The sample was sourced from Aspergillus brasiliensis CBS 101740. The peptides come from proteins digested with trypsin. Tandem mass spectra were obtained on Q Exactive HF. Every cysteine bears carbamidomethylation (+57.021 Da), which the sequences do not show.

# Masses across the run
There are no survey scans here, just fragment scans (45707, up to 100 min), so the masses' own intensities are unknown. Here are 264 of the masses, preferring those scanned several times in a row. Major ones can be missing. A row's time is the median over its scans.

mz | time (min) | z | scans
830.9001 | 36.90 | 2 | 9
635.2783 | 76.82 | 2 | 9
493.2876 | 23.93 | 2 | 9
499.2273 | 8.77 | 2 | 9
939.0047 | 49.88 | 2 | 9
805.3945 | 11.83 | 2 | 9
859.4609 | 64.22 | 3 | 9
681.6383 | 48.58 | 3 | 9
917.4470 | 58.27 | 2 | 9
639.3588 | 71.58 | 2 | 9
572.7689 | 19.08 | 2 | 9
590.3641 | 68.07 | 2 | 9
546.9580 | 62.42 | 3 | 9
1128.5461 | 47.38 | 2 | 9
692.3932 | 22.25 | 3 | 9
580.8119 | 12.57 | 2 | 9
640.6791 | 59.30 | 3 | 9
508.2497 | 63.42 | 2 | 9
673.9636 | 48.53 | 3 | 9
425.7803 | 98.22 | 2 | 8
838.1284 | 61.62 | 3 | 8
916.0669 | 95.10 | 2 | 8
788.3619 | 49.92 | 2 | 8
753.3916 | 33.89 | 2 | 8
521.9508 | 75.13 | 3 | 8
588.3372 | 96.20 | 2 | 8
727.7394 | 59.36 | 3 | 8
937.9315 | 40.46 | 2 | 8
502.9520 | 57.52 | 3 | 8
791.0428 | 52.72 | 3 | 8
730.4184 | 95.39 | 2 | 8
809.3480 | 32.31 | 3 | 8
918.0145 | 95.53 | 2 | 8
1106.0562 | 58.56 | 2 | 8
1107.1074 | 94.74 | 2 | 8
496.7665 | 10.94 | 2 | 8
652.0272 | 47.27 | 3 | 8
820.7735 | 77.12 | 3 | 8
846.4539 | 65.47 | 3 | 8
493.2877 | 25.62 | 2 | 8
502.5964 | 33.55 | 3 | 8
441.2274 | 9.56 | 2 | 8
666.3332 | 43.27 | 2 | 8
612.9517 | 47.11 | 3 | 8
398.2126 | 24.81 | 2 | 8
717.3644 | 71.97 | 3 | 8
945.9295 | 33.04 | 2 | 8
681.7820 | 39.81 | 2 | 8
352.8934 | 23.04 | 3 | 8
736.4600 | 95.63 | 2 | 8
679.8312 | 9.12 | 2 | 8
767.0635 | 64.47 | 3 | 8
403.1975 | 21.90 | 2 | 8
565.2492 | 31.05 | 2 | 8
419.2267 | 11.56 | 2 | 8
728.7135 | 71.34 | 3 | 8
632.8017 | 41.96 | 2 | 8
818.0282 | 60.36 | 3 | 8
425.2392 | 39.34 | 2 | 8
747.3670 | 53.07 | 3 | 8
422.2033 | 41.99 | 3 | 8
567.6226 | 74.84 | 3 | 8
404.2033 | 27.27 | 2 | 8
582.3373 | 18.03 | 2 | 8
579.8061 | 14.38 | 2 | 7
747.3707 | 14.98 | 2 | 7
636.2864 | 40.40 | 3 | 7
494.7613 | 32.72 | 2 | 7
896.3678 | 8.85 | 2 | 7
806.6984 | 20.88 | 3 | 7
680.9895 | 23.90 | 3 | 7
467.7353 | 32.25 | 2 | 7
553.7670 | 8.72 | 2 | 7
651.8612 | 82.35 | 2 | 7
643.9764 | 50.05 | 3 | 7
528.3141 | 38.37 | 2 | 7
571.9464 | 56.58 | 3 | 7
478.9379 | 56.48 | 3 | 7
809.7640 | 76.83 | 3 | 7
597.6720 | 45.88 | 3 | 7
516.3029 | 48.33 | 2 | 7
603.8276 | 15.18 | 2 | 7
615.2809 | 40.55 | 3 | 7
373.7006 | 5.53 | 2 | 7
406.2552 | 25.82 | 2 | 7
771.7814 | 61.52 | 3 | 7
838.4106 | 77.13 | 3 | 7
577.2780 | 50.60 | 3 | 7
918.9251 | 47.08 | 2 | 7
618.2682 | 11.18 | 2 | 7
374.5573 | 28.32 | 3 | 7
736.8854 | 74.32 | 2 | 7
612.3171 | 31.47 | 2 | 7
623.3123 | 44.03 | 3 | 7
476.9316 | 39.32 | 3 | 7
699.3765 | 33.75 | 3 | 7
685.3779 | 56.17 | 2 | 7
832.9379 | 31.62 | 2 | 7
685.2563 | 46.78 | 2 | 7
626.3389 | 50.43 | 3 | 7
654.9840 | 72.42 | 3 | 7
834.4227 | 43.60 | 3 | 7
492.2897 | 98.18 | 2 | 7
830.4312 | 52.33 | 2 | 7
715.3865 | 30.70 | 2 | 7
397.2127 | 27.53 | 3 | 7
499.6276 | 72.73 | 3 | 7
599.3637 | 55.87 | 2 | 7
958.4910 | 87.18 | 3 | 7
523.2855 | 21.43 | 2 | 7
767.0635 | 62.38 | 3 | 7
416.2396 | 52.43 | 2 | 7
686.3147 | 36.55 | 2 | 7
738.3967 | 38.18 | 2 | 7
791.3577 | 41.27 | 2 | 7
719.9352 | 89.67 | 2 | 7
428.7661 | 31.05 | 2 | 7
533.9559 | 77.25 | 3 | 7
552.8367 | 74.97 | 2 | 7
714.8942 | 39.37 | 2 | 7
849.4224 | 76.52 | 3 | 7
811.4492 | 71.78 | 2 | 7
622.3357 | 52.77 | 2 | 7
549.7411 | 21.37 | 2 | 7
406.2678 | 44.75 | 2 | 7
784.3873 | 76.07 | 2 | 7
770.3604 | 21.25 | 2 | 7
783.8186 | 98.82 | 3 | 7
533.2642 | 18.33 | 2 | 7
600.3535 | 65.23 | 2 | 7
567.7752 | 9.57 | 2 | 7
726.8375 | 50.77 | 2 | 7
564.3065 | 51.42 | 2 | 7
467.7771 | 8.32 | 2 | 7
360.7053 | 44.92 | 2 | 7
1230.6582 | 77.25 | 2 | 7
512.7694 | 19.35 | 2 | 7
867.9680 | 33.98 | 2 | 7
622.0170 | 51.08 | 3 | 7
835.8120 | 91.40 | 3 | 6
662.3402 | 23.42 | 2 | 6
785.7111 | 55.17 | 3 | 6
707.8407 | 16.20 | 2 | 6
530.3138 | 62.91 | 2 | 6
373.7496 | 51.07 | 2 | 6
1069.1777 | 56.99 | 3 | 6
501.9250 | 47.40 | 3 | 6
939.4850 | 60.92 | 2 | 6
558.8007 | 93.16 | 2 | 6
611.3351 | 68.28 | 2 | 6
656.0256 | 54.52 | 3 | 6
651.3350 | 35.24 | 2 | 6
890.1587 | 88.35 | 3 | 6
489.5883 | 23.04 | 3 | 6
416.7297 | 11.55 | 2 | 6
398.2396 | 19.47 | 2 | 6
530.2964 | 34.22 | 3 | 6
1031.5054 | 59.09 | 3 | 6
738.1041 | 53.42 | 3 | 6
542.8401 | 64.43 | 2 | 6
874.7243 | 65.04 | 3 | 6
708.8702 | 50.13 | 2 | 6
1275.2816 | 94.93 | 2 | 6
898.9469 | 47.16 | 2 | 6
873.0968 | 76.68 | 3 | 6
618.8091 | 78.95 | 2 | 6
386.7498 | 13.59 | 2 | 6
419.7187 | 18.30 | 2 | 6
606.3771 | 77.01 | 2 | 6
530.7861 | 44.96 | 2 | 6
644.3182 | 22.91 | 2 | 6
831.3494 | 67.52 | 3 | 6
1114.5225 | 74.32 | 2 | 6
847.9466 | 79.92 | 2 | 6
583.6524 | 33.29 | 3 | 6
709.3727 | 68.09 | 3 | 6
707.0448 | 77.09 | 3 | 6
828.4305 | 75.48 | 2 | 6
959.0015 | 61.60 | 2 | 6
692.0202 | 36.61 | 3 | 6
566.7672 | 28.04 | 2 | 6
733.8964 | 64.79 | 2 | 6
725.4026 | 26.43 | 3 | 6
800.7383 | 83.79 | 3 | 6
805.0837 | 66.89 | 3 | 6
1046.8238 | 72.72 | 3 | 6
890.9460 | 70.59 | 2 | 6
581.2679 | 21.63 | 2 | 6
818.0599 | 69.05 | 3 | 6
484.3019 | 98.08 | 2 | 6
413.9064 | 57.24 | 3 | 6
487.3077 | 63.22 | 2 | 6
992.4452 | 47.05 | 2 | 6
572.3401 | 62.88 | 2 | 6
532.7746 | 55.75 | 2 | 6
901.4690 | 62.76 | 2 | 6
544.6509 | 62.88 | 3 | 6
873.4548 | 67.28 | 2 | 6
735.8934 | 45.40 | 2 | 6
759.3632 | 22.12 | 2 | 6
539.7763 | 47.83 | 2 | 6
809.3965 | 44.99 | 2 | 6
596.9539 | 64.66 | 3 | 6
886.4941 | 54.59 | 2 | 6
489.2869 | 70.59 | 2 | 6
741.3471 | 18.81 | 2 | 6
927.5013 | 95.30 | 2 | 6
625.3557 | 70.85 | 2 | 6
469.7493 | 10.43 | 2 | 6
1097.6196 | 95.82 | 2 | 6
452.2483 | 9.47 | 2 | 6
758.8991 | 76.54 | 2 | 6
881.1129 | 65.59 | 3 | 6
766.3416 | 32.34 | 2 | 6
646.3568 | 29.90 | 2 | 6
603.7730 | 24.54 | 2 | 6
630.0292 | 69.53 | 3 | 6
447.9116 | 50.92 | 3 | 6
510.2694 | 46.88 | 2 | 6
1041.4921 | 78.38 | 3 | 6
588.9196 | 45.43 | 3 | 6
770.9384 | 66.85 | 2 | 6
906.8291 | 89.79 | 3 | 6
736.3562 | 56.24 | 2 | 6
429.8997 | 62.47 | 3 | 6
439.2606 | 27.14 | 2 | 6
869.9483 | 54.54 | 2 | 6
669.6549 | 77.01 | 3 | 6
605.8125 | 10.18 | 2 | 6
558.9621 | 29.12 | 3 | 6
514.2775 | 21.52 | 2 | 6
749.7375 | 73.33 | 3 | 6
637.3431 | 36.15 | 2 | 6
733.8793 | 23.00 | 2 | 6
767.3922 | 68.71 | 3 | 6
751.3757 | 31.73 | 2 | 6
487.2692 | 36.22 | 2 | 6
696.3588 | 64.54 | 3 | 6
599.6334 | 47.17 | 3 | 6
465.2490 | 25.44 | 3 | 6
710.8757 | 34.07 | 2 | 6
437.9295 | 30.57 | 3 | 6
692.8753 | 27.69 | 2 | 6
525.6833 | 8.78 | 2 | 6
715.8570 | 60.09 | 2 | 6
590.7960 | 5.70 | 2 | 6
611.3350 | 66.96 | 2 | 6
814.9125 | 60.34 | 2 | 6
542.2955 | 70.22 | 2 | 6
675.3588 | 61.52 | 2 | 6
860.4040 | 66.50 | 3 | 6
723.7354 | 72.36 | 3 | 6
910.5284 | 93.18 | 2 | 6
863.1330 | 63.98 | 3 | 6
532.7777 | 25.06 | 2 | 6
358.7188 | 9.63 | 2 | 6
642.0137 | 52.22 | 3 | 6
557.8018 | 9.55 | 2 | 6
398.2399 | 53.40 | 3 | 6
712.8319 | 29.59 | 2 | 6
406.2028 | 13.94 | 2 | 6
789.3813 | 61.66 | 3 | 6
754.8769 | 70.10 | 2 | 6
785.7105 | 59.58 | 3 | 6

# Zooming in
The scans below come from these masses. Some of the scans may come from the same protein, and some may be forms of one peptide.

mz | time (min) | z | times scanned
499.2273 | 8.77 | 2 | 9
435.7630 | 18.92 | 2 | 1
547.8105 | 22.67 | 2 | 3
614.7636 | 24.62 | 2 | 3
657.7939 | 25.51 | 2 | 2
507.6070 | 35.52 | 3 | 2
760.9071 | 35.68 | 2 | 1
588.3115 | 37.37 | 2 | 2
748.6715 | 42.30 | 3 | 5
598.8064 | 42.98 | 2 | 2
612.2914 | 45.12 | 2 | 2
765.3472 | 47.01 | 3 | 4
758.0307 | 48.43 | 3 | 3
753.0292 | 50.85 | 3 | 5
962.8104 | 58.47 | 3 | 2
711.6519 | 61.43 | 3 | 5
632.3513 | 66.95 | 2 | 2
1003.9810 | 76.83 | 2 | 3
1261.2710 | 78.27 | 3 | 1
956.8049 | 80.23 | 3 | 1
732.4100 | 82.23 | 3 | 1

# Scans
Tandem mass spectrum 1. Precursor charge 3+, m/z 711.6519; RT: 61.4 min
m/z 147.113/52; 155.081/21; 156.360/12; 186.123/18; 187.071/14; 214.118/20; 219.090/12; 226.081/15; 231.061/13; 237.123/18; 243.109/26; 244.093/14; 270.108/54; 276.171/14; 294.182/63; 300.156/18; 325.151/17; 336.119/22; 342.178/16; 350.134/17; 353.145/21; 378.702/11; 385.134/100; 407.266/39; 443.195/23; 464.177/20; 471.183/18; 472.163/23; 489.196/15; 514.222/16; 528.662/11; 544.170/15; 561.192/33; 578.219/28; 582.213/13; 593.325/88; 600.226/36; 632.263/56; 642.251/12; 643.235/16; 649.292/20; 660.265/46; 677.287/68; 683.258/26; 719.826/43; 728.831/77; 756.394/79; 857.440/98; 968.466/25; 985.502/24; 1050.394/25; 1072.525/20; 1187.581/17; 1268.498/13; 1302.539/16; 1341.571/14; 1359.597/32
Identified fragments: -
Candidates, best first: none found

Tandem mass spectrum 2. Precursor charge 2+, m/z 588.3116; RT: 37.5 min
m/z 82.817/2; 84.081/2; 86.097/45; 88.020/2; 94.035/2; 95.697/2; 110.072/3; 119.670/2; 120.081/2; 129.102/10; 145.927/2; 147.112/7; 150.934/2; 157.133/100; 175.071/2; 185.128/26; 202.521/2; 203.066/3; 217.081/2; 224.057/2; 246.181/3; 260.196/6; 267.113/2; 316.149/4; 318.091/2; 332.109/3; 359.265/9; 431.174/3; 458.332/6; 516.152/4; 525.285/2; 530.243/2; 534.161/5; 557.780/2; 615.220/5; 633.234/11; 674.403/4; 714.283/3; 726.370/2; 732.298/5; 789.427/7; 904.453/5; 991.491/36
Identified fragments: 147.112 = y1, 260.196 = y2, 359.265 = y3, 458.332 = y4, 674.403 = y6, 789.427 = y7, 904.453 = y8, 991.491 = y9, 185.128 = b2, 129.102 = y1-H2O, 157.133 = a2, 175.071 = int(SD-CO), 203.066 = int(SD), 217.081 = int(SE), 316.149 = int(ISD), 318.091 = int(SDD), 332.109 = int(DSE), 431.174 = int(ISDD), 84.081 = Imm-K-NH3, 86.097 = Imm-L/I
Candidates, best first:
1. AISDDSEVVLK | 99%

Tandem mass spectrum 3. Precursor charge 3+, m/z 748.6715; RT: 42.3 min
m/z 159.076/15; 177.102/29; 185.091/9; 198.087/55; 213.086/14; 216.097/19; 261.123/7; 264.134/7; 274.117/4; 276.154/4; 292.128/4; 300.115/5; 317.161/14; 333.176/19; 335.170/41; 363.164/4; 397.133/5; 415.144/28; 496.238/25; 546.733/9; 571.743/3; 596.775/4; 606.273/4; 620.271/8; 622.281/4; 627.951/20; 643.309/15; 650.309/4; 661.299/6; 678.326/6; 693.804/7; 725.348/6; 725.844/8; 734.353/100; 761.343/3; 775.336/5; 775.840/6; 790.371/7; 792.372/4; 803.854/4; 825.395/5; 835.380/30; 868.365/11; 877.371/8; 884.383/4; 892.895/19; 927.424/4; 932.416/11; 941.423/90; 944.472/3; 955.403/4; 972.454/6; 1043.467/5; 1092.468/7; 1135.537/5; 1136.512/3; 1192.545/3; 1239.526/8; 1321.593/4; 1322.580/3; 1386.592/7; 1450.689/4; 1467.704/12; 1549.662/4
Identified fragments: 276.154 = y2, 333.176 = y3, 496.238 = y4, 643.309 = y5, 790.371 = y6, 927.424 = y7, 650.309 = y10++, 1467.704 = y12, 734.353 = y12++, 835.380 = y14++, 892.895 = y15++, 941.423 = y16++, 1043.467 = y18++, 159.076 = b2, 216.097 = b3, 363.164 = b4, 725.348 = y12-H2O++, 725.844 = y12-NH3++, 884.383 = y15-NH3++, 932.416 = y16-H2O++, 198.087 = b3-H2O, 335.170 = a4, 185.091 = int(PD-CO), 213.086 = int(PD), 274.117 = int(SGF-H2O), 292.128 = int(SGF), 415.144 = int(PDSD), 678.326 = int(PASREH)
Candidates, best first:
1. ASGFPDSDPASREHFFYGEK | 99%

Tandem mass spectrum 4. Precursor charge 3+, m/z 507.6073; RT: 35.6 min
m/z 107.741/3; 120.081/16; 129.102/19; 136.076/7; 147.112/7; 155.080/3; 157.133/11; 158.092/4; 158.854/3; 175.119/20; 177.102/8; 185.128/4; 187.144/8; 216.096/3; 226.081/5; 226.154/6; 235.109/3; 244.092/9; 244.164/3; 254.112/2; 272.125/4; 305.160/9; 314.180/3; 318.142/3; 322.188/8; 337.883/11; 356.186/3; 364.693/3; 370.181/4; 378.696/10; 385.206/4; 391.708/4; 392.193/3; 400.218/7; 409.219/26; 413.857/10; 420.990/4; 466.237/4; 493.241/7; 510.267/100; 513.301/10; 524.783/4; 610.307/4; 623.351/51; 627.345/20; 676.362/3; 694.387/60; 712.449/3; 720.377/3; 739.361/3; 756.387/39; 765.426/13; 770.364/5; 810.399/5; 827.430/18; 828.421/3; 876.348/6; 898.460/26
Identified fragments: 175.119 = y1, 322.188 = y2, 409.219 = y3, 510.267 = y4, 623.351 = y5, 694.387 = y6, 765.426 = y7, 226.154 = b2, 400.218 = b4, 513.301 = b5, 627.345 = b6, 314.180 = b6++, 756.387 = b7, 378.696 = b7++, 827.430 = b8, 898.460 = b9, 158.092 = y1-NH3, 305.160 = y2-NH3, 392.193 = y3-NH3, 493.241 = y4-NH3, 739.361 = b7-NH3, 370.181 = b7-NH3++, 810.399 = b8-NH3, 157.133 = int(AI-CO), 185.128 = int(AI), 216.096 = int(NE-CO), 226.081 = int(NE-H2O), 235.109 = int(SF), 244.092 = int(NE), 254.112 = int(PSS-H2O), 272.125 = int(PSS), 385.206 = int(PSSI), 120.081 = Imm-F
Candidates, best first:
1. KPSSINEAAITSFR | 99%

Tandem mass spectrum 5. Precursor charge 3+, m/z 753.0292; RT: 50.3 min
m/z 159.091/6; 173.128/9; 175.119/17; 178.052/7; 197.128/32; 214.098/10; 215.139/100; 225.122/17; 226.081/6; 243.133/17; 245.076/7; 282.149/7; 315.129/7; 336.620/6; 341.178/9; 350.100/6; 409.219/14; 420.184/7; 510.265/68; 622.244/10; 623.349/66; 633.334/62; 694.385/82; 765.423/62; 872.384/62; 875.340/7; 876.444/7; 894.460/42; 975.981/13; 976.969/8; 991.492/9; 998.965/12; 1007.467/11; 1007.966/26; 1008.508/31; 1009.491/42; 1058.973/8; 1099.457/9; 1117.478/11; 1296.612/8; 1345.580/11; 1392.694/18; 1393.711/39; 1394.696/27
Against scan 4, this peptide measures about 736.27 Da heavier. Recurring here: that scan's y1, y3, y4, y5, y6 and y7.
Identified fragments: 175.119 = y1, 409.219 = y3, 510.265 = y4, 623.349 = y5, 694.385 = y6, 765.423 = y7, 894.460 = y8, 1009.491 = y9, 1007.966 = y19++, 243.133 = b2, 998.965 = y19-H2O++, 225.122 = b2-H2O, 1117.478 = b11-H2O, 1345.580 = b13-H2O, 215.139 = a2, 245.076 = int(N[+0.9840]E), 341.178 = int(DKP), 350.100 = int(SM[+15.9949]D)
Candidates, best first:
1. EIGSSM[+15.9949]DKPSSIN[+0.9840]EAAITSFR | 90%
2. EIGSSM[+15.9949]DKPSSINEAAITSFR picked at isotope +1 | 5%
Either deamidation, or the instrument picked a heavier isotope.

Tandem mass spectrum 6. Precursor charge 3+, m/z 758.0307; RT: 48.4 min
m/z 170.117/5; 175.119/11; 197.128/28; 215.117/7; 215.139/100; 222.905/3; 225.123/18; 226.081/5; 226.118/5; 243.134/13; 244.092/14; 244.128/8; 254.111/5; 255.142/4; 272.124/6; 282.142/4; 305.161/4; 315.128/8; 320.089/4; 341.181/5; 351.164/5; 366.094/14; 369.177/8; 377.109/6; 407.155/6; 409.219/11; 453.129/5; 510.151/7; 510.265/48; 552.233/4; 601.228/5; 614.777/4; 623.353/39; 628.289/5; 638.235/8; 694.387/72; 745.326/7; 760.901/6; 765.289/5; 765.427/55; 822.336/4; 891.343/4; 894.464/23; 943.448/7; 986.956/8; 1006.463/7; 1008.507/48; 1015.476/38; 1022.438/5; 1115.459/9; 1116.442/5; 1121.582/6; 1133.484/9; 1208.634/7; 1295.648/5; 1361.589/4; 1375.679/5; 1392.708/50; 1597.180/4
Compared with scan 4, the neutral mass is about 751.27 Da heavier. Recurring here: scan 4's y1, y3, y4, y5, y6 and y7.
Identified fragments: 175.119 = y1, 409.219 = y3, 510.265 = y4, 623.353 = y5, 694.387 = y6, 765.427 = y7, 894.464 = y8, 1008.507 = y9, 1121.582 = y10, 1208.634 = y11, 1295.648 = y12, 1392.708 = y13, 760.901 = y14++, 943.448 = y17++, 986.956 = y18++, 1015.476 = y19++, 243.134 = b2, 305.161 = y2-NH3, 1375.679 = y13-NH3, 1006.463 = y19-H2O++, 225.123 = b2-H2O, 282.142 = b3-H2O, 369.177 = b4-H2O, 1133.484 = b11-H2O, 1361.589 = b13-NH3, 745.326 = b14-H2O++, 215.139 = a2, 226.081 = int(NE-H2O), 244.092 = int(NE), 244.128 = int(DK), 254.111 = int(PSS-H2O), 272.124 = int(PSS), 315.128 = int(NEA), 341.181 = int(DKP), 366.094 = int(SM[+31.9898]D), 407.155 = int(M[+31.9898]DK), 453.129 = int(SSM[+31.9898]D), 628.289 = int(PSSINE)
Candidates, best first:
1. EIGSSM[+31.9898]DKPSSINEAAITSFR | 85%

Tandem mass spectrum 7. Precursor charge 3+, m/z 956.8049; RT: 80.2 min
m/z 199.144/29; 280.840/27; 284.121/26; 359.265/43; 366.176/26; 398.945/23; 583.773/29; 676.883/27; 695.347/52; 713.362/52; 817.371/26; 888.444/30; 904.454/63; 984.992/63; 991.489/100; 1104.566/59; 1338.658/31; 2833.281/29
Compared with scan 2, the neutral mass is about 1692.78 Da heavier. The peaks in common include that scan's y3, y8 and y9.
Identified fragments: 359.265 = y3, 904.454 = y8, 991.489 = y9, 1104.566 = y10, 1338.658 = y12, 366.176 = b3, 713.362 = b6, 695.347 = b6-H2O, 583.773 = b11-H2O++, 199.144 = int(VV), 284.121 = int(PAD)
Candidates, best first:
1. DHIVTFPADSTFAGAYAISDDSEVVLK | 90%

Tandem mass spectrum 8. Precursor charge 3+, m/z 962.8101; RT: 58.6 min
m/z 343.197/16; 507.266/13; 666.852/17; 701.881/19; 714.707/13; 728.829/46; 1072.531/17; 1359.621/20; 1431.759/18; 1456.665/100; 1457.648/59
Identified fragments: -
Candidates, best first: not identified

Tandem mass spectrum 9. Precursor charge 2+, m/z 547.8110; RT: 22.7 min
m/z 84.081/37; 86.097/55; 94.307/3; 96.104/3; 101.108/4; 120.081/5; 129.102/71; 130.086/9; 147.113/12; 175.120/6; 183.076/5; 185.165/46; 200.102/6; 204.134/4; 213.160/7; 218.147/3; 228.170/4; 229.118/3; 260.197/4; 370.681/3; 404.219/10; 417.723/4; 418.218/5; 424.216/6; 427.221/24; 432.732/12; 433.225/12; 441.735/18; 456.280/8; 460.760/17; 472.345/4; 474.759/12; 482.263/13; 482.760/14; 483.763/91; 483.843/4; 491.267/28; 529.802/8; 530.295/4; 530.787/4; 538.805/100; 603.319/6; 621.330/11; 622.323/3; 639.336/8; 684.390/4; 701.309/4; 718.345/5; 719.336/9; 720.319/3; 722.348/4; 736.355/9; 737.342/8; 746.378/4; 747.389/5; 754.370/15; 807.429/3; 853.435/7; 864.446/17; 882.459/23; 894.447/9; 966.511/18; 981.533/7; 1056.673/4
Identified fragments: 147.113 = y1, 260.197 = y2, 472.345 = y4, 639.336 = y5, 754.370 = y6, 882.459 = y7, 441.735 = y7++, 981.533 = y8, 491.267 = y8++, 213.160 = b2, 456.280 = b4, 722.348 = b6, 418.218 = b7++, 474.759 = b8++, 129.102 = y1-H2O, 130.086 = y1-NH3, 228.170 = y4-NH3++, 621.330 = y5-H2O, 622.323 = y5-NH3, 736.355 = y6-H2O, 737.342 = y6-NH3, 864.446 = y7-H2O, 432.732 = y7-H2O++, 433.225 = y7-NH3++, 482.263 = y8-H2O++, 482.760 = y8-NH3++, 185.165 = a2, 538.805 = precursor-H2O++, 84.081 = Imm-K-NH3, 86.097 = Imm-L/I, 101.108 = Imm-K
Candidates, best first:
1. IVKDEVILK + a calcium ion in place of two protons (+37.947 Da) (site open) | 90%

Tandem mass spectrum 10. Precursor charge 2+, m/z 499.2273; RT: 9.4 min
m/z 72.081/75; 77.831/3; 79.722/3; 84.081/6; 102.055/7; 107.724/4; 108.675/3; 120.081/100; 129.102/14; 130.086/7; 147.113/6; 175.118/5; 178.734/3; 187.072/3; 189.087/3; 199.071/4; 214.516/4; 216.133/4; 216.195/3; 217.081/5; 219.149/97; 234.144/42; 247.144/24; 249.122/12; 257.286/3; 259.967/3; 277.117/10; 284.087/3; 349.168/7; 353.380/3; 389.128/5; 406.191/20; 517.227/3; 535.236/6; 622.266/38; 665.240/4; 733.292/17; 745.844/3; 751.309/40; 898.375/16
Identified fragments: 147.113 = y1, 234.144 = y2, 349.168 = y3, 406.191 = y4, 535.236 = y5, 622.266 = y6, 751.309 = y7, 898.375 = y8, 247.144 = b2, 129.102 = y1-H2O, 130.086 = y1-NH3, 216.133 = y2-H2O, 517.227 = y5-H2O, 733.292 = y7-H2O, 219.149 = a2, 187.072 = int(EG), 189.087 = int(ES-CO), 199.071 = int(ES-H2O), 217.081 = int(ES), 249.122 = int(FE-CO), 277.117 = int(FE), 389.128 = int(SEGD), 72.081 = Imm-V, 84.081 = Imm-K-NH3, 102.055 = Imm-E, 120.081 = Imm-F
Candidates, best first:
1. VFESEGDSK | 99%

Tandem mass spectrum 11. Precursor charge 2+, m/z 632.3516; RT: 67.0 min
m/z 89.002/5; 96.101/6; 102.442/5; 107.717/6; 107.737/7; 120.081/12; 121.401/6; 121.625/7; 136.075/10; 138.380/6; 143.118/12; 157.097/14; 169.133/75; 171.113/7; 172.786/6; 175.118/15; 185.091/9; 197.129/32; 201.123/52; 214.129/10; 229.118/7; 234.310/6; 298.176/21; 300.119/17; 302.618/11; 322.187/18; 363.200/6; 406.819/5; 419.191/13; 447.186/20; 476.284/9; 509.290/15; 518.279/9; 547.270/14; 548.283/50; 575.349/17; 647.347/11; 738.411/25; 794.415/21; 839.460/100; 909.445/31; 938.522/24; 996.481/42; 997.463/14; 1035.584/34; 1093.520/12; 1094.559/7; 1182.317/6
Identified fragments: 175.118 = y1, 363.200 = y3, 476.284 = y4, 575.349 = y5, 738.411 = y6, 839.460 = y7, 938.522 = y8, 1035.584 = y9, 229.118 = b2, 509.290 = y9-H2O++, 201.123 = a2, 298.176 = a3, 136.075 = Imm-Y
Candidates, best first:
1. DIPVTYVLSTR | 99%
Probable co-eluting peptide: VAPSDFVPEFR, charge 2, m/z 632.32; its peaks: 171.113 = b2, 322.187 = y2, 548.283 = y4, 647.347 = y5, 794.415 = y6, 909.445 = y7, 996.481 = y8

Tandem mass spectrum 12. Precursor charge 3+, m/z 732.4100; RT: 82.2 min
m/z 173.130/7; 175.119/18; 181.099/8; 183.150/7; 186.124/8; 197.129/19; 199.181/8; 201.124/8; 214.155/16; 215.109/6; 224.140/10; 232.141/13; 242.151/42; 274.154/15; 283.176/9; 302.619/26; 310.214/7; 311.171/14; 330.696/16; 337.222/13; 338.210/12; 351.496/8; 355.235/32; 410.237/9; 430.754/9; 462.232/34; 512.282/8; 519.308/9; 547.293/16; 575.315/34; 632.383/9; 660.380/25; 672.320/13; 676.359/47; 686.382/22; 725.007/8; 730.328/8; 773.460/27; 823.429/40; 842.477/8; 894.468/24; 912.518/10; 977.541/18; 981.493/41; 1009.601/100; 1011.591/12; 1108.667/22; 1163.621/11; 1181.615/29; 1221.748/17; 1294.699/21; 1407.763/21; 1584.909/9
Identified fragments: 175.119 = y1, 232.141 = y2, 181.099 = y3++, 462.232 = y4, 575.315 = y5, 676.359 = y6, 823.429 = y7, 894.468 = y8, 981.493 = y9, 1181.615 = y11, 1294.699 = y12, 977.541 = y19++, 242.151 = b3, 1163.621 = y11-H2O, 224.140 = b3-H2O, 214.155 = a3, 173.130 = int(IS-CO), 201.124 = int(IS), 311.171 = int(PGGV), 410.237 = int(PGGVV)
Candidates, best first:
1. AGLPGGVVHLISLSAFTITEGR | 99%

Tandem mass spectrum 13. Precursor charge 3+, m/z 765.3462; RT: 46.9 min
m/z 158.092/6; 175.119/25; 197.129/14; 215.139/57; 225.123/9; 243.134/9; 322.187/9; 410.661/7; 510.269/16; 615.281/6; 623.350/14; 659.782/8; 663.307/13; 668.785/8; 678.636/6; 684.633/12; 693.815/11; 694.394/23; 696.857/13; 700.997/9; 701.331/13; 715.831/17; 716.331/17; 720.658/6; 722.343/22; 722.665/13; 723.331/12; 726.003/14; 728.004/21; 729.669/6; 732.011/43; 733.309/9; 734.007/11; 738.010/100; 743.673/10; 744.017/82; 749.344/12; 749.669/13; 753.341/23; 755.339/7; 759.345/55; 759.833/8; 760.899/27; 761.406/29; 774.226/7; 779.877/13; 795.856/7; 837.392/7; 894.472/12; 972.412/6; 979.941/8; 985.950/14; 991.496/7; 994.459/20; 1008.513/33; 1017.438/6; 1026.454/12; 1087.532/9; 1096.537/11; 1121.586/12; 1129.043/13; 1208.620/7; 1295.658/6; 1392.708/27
Relative to scan 5, this peptide measures about 36.95 Da heavier. Recurring here: that scan's b2, y1, y4, y5, y6 and y8. Moved by the same mass, divided by the ion's charge: that scan's y19++ to 1026.454.
Identified fragments: 175.119 = y1, 322.187 = y2, 510.269 = y4, 623.350 = y5, 694.394 = y6, 894.472 = y8, 1008.513 = y9, 1121.586 = y10, 1208.620 = y11, 1295.658 = y12, 1392.708 = y13, 696.857 = y13++, 760.899 = y14++, 837.392 = y15++, 1026.454 = y19++, 684.633 = y19+++, 243.134 = b2, 774.226 = b7, 158.092 = y1-NH3, 991.496 = y9-NH3, 994.459 = y19-CH4SO++, 1017.438 = y19-H2O++, 225.123 = b2-H2O, 215.139 = a2, 744.017 = precursor-CH4SO+++, 759.345 = precursor-H2O+++, 761.406 = y14++ iso1
Candidates, best first:
1. EIGSSM[+15.9949]DKPSSINEAAITSFR, carrying a calcium ion in place of two protons (+37.947 Da) at an undetermined site | 90%

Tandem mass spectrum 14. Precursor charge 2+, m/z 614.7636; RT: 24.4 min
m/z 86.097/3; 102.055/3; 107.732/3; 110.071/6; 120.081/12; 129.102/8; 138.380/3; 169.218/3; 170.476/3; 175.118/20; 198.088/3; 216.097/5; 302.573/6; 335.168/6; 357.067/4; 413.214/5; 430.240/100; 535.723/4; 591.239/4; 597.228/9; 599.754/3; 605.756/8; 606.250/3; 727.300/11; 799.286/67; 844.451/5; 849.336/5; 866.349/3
Identified fragments: 175.118 = y1, 430.240 = y4, 866.349 = y8, 535.723 = y10++, 216.097 = b3, 597.228 = b6, 799.286 = b8, 413.214 = y4-NH3, 849.336 = y8-NH3, 198.088 = b3-H2O, 605.756 = precursor-H2O++, 606.250 = precursor-NH3++, 120.081 = Imm-F
Candidates, best first:
1. ASGFPDSDPASR + a sodium ion in place of a proton (+21.982 Da) (site open) | 90%

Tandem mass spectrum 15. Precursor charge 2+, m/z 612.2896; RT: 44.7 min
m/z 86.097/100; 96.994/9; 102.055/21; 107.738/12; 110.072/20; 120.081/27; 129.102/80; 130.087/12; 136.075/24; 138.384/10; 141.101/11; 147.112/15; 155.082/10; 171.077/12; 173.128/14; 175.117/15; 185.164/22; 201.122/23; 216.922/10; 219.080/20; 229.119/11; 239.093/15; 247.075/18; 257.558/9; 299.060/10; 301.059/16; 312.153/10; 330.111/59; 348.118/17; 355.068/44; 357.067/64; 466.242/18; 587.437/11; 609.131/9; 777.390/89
Identified fragments: 175.117 = y1, 466.242 = y3, 777.390 = y6, 247.075 = b2, 348.118 = b3, 330.111 = b3-H2O, 219.080 = a2, 312.153 = int(PVD), 136.075 = Imm-Y
Candidates, best first:
1. DMTVPVDYQR | 98%

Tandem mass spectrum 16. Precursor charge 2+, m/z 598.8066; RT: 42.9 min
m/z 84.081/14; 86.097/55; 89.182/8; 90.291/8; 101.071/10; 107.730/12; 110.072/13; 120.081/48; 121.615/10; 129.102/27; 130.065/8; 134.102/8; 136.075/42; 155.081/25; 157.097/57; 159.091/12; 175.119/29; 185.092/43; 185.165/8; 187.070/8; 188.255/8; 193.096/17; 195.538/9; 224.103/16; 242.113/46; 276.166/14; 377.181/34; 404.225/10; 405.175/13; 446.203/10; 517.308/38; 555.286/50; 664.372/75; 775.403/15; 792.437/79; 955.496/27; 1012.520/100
Identified fragments: 175.119 = y1, 276.166 = y2, 404.225 = y3, 517.308 = y4, 664.372 = y5, 792.437 = y6, 955.496 = y7, 1012.520 = y8, 555.286 = y9++, 185.092 = b2, 242.113 = b3, 405.175 = b4, 775.403 = y6-NH3, 224.103 = b3-H2O, 157.097 = a2, 377.181 = a4, 155.081 = int(PG), 446.203 = int(PGYQ), 86.097 = Imm-L/I, 101.071 = Imm-Q, 120.081 = Imm-F, 136.075 = Imm-Y
Candidates, best first:
1. SPGYQFLQTR | 99%

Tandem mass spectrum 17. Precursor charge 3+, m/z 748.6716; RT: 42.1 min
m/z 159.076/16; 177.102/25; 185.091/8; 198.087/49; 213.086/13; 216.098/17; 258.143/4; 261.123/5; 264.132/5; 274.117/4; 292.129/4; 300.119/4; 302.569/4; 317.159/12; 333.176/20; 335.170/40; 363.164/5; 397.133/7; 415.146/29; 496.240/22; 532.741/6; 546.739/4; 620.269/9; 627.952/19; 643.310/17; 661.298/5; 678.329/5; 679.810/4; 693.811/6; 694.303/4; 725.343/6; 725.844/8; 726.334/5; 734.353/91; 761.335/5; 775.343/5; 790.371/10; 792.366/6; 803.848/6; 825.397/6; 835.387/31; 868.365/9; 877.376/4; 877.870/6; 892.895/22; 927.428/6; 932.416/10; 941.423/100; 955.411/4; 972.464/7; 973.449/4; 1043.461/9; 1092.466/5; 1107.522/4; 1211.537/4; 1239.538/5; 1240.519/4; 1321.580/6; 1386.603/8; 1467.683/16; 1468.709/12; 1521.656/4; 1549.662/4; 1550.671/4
The same precursor as scan 3 and at about the same time. Shared peaks include that scan's y6, y7, y12, y12++, y14++, y15++, y16++ and y18++.
Identified fragments: 333.176 = y3, 496.240 = y4, 643.310 = y5, 790.371 = y6, 927.428 = y7, 1467.683 = y12, 734.353 = y12++, 835.387 = y14++, 892.895 = y15++, 941.423 = y16++, 1043.461 = y18++, 159.076 = b2, 216.098 = b3, 363.164 = b4, 258.143 = y2-H2O, 725.343 = y12-H2O++, 725.844 = y12-NH3++, 932.416 = y16-H2O++, 198.087 = b3-H2O, 335.170 = a4, 185.091 = int(PD-CO), 213.086 = int(PD), 274.117 = int(SGF-H2O), 292.129 = int(SGF), 300.119 = int(PDS), 415.146 = int(PDSD), 678.329 = int(PASREH)
Candidates, best first:
1. ASGFPDSDPASREHFFYGEK | 99%

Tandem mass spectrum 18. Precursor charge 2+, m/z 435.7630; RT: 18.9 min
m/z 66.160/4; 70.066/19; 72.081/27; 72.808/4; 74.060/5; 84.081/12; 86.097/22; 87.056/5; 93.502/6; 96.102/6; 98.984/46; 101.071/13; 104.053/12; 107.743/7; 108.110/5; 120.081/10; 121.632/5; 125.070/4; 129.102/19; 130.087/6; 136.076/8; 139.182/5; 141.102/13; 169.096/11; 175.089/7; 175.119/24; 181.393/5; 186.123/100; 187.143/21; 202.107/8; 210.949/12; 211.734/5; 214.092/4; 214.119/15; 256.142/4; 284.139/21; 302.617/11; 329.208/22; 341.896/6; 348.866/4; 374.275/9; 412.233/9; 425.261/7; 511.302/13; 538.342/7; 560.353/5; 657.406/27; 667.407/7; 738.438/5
Identified fragments: 374.275 = y3, 560.353 = y4, 657.406 = y5, 329.208 = y5++, 214.119 = b2, 129.102 = y1-H2O, 130.087 = y1-NH3, 87.056 = a1, 186.123 = a2, 412.233 = int(PWK), 511.302 = int(VPWK), 70.066 = Imm-P, 72.081 = Imm-V, 84.081 = Imm-K-NH3
Candidates, best first:
1. NVPWKVK | 85%

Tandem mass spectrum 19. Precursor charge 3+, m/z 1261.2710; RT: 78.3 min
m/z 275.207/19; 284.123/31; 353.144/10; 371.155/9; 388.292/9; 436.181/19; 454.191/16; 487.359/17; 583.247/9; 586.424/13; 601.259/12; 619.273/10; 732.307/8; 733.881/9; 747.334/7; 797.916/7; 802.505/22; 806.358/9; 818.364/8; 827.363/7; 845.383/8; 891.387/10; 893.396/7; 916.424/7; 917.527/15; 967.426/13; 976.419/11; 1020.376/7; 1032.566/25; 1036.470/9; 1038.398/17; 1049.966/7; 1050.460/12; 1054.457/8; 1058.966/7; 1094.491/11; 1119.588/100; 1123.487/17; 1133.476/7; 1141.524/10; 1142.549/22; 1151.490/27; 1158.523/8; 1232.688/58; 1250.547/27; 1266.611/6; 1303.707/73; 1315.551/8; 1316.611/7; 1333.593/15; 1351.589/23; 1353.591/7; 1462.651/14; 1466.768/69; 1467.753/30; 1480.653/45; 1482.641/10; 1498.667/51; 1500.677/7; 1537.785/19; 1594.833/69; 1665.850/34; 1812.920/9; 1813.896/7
Identified fragments: 275.207 = y2, 388.292 = y3, 487.359 = y4, 586.424 = y5, 802.505 = y7, 917.527 = y8, 1032.566 = y9, 1119.588 = y10, 1232.688 = y11, 1303.707 = y12, 1466.768 = y13, 733.881 = y13++, 1537.785 = y14, 1594.833 = y15, 797.916 = y15++, 1665.850 = y16, 1812.920 = y17, 1142.549 = y22++, 1266.611 = y24++, 1038.398 = b9, 1151.490 = b10, 1250.547 = b11, 1351.589 = b12, 1498.667 = b13, 891.387 = b16++, 1058.966 = b19++, 1094.491 = b20++, 1158.523 = b22++, 1020.376 = b9-H2O, 1133.476 = b10-H2O, 1333.593 = b12-H2O, 1480.653 = b13-H2O, 976.419 = b18-H2O++, 1049.966 = b19-H2O++, 1123.487 = a10, 284.123 = int(PAD), 371.155 = int(PADS), 619.273 = int(PADSTF), 1050.460 = b19-H2O++ iso1
Candidates, best first:
1. EID[+14.0157]SPDDDHIVTFPADSTFAGAYAISDDSEVVLKK | 20%
2. EIDSPD[+14.0157]DDHIVTFPADSTFAGAYAISDDSEVVLKK | 20%
3. EIDSPDD[+14.0157]DHIVTFPADSTFAGAYAISDDSEVVLKK | 20%
4. EIDSPDDD[+14.0157]HIVTFPADSTFAGAYAISDDSEVVLKK | 20%
Localization is not certain.

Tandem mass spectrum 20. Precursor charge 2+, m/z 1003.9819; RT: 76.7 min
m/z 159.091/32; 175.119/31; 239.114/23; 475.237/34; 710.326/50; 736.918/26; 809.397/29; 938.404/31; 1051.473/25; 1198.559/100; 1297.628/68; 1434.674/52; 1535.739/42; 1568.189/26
Identified fragments: 175.119 = y1, 475.237 = y3, 938.404 = y7, 1198.559 = y9, 1297.628 = y10, 1434.674 = y11, 1535.739 = y12, 710.326 = b6, 809.397 = b7, 239.114 = int(TH), 159.091 = Imm-W
Candidates, best first:
1. DGLWTHVFLNSFDYHR | 90%

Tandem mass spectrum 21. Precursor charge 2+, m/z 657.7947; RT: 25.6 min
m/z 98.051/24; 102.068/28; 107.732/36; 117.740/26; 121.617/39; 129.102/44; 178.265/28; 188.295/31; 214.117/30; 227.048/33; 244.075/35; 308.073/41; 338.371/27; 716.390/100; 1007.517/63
Identified fragments: 716.390 = y6, 1007.517 = y8, 308.073 = b2, 244.075 = b2-CH4SO
Candidates, best first:
1. CM[+15.9949]YQPLTTER | 60%

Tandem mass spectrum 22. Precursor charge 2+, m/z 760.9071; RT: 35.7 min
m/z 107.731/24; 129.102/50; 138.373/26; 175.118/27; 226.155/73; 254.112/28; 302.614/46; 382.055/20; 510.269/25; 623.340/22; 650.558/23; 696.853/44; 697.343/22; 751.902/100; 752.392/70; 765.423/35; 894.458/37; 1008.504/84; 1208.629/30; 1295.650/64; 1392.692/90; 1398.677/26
The same neutral mass as scan 4, in a different charge state and at about the same time. The peaks in common include that scan's b2, y1, y4, y5 and y7.
Identified fragments: 175.118 = y1, 510.269 = y4, 623.340 = y5, 765.423 = y7, 894.458 = y8, 1008.504 = y9, 1208.629 = y11, 1295.650 = y12, 1392.692 = y13, 696.853 = y13++, 226.155 = b2, 751.902 = precursor-H2O++, 752.392 = precursor-NH3++
Candidates, best first:
1. KPSSINEAAITSFR | 99%

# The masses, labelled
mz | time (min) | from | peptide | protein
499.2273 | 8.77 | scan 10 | VFESEGDSK | Phosphatidylserine decarboxylase (A0A1L9U396)
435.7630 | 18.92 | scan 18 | NVPWKVK | Phosphatidylserine decarboxylase (A0A1L9U396)
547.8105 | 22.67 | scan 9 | IVKDEVILK, carrying a calcium ion in place of two protons (+37.947 Da) at an undetermined site | Phosphatidylserine decarboxylase (A0A1L9U396)
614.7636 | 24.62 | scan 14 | ASGFPDSDPASR plus a sodium ion in place of a proton (+21.982 Da), site not determined | Phosphatidylserine decarboxylase (A0A1L9U396)
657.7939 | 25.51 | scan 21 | CM[+15.9949]YQPLTTER (uncertain) | AB hydrolase-1 domain-containing protein (A0A1L9UDX2), if the peptide is right
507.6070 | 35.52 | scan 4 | KPSSINEAAITSFR | Phosphatidylserine decarboxylase (A0A1L9U396)
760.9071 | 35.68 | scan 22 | KPSSINEAAITSFR | Phosphatidylserine decarboxylase (A0A1L9U396)
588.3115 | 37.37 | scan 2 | AISDDSEVVLK | Phosphatidylserine decarboxylase (A0A1L9U396)
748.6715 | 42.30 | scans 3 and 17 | ASGFPDSDPASREHFFYGEK | Phosphatidylserine decarboxylase (A0A1L9U396)
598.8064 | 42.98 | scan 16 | SPGYQFLQTR | Phosphatidylserine decarboxylase (A0A1L9U396)
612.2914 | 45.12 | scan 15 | DMTVPVDYQR | AB hydrolase-1 domain-containing protein (A0A1L9UDX2)
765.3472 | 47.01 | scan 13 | EIGSSM[+15.9949]DKPSSINEAAITSFR and a calcium ion in place of two protons (+37.947 Da), position not fixed by the fragments | Phosphatidylserine decarboxylase (A0A1L9U396)
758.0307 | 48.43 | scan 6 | EIGSSM[+31.9898]DKPSSINEAAITSFR | Phosphatidylserine decarboxylase (A0A1L9U396)
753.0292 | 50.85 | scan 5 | EIGSSM[+15.9949]DKPSSIN[+0.9840]EAAITSFR | Phosphatidylserine decarboxylase (A0A1L9U396)
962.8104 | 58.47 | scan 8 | not assigned | -
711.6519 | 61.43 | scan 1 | not assigned | -
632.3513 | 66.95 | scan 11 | DIPVTYVLSTR | AB hydrolase-1 domain-containing protein (A0A1L9UDX2)
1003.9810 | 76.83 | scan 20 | DGLWTHVFLNSFDYHR | Phosphatidylserine decarboxylase (A0A1L9U396)
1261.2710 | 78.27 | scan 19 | EID[+14.0157]SPDDDHIVTFPADSTFAGAYAISDDSEVVLKK (only a guess) | Phosphatidylserine decarboxylase (A0A1L9U396), if the peptide is right
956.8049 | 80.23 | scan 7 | DHIVTFPADSTFAGAYAISDDSEVVLK | Phosphatidylserine decarboxylase (A0A1L9U396)
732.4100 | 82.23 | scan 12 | AGLPGGVVHLISLSAFTITEGR | AB hydrolase-1 domain-containing protein (A0A1L9UDX2)

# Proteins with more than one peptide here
- Scans 2, 3, 4, 5, 6, 7, 9, 10, 13, 14, 16, 17, 18, 20 and 22: 11 peptides of Phosphatidylserine decarboxylase (ASPBRDRAFT_49221, A0A1L9U396). These scans cover residues 115-135, 142-150, 175-201, 207-222, 247-262, 322-331 and 394-413 of its 437 residues. Scan 19 may belong here too.
- Scans 11, 12 and 15: 3 peptides of AB hydrolase-1 domain-containing protein (ASPBRDRAFT_45142, A0A1L9UDX2). These scans cover residues 102-123 and 199-219 of its 265 residues. Scan 21 may belong here too.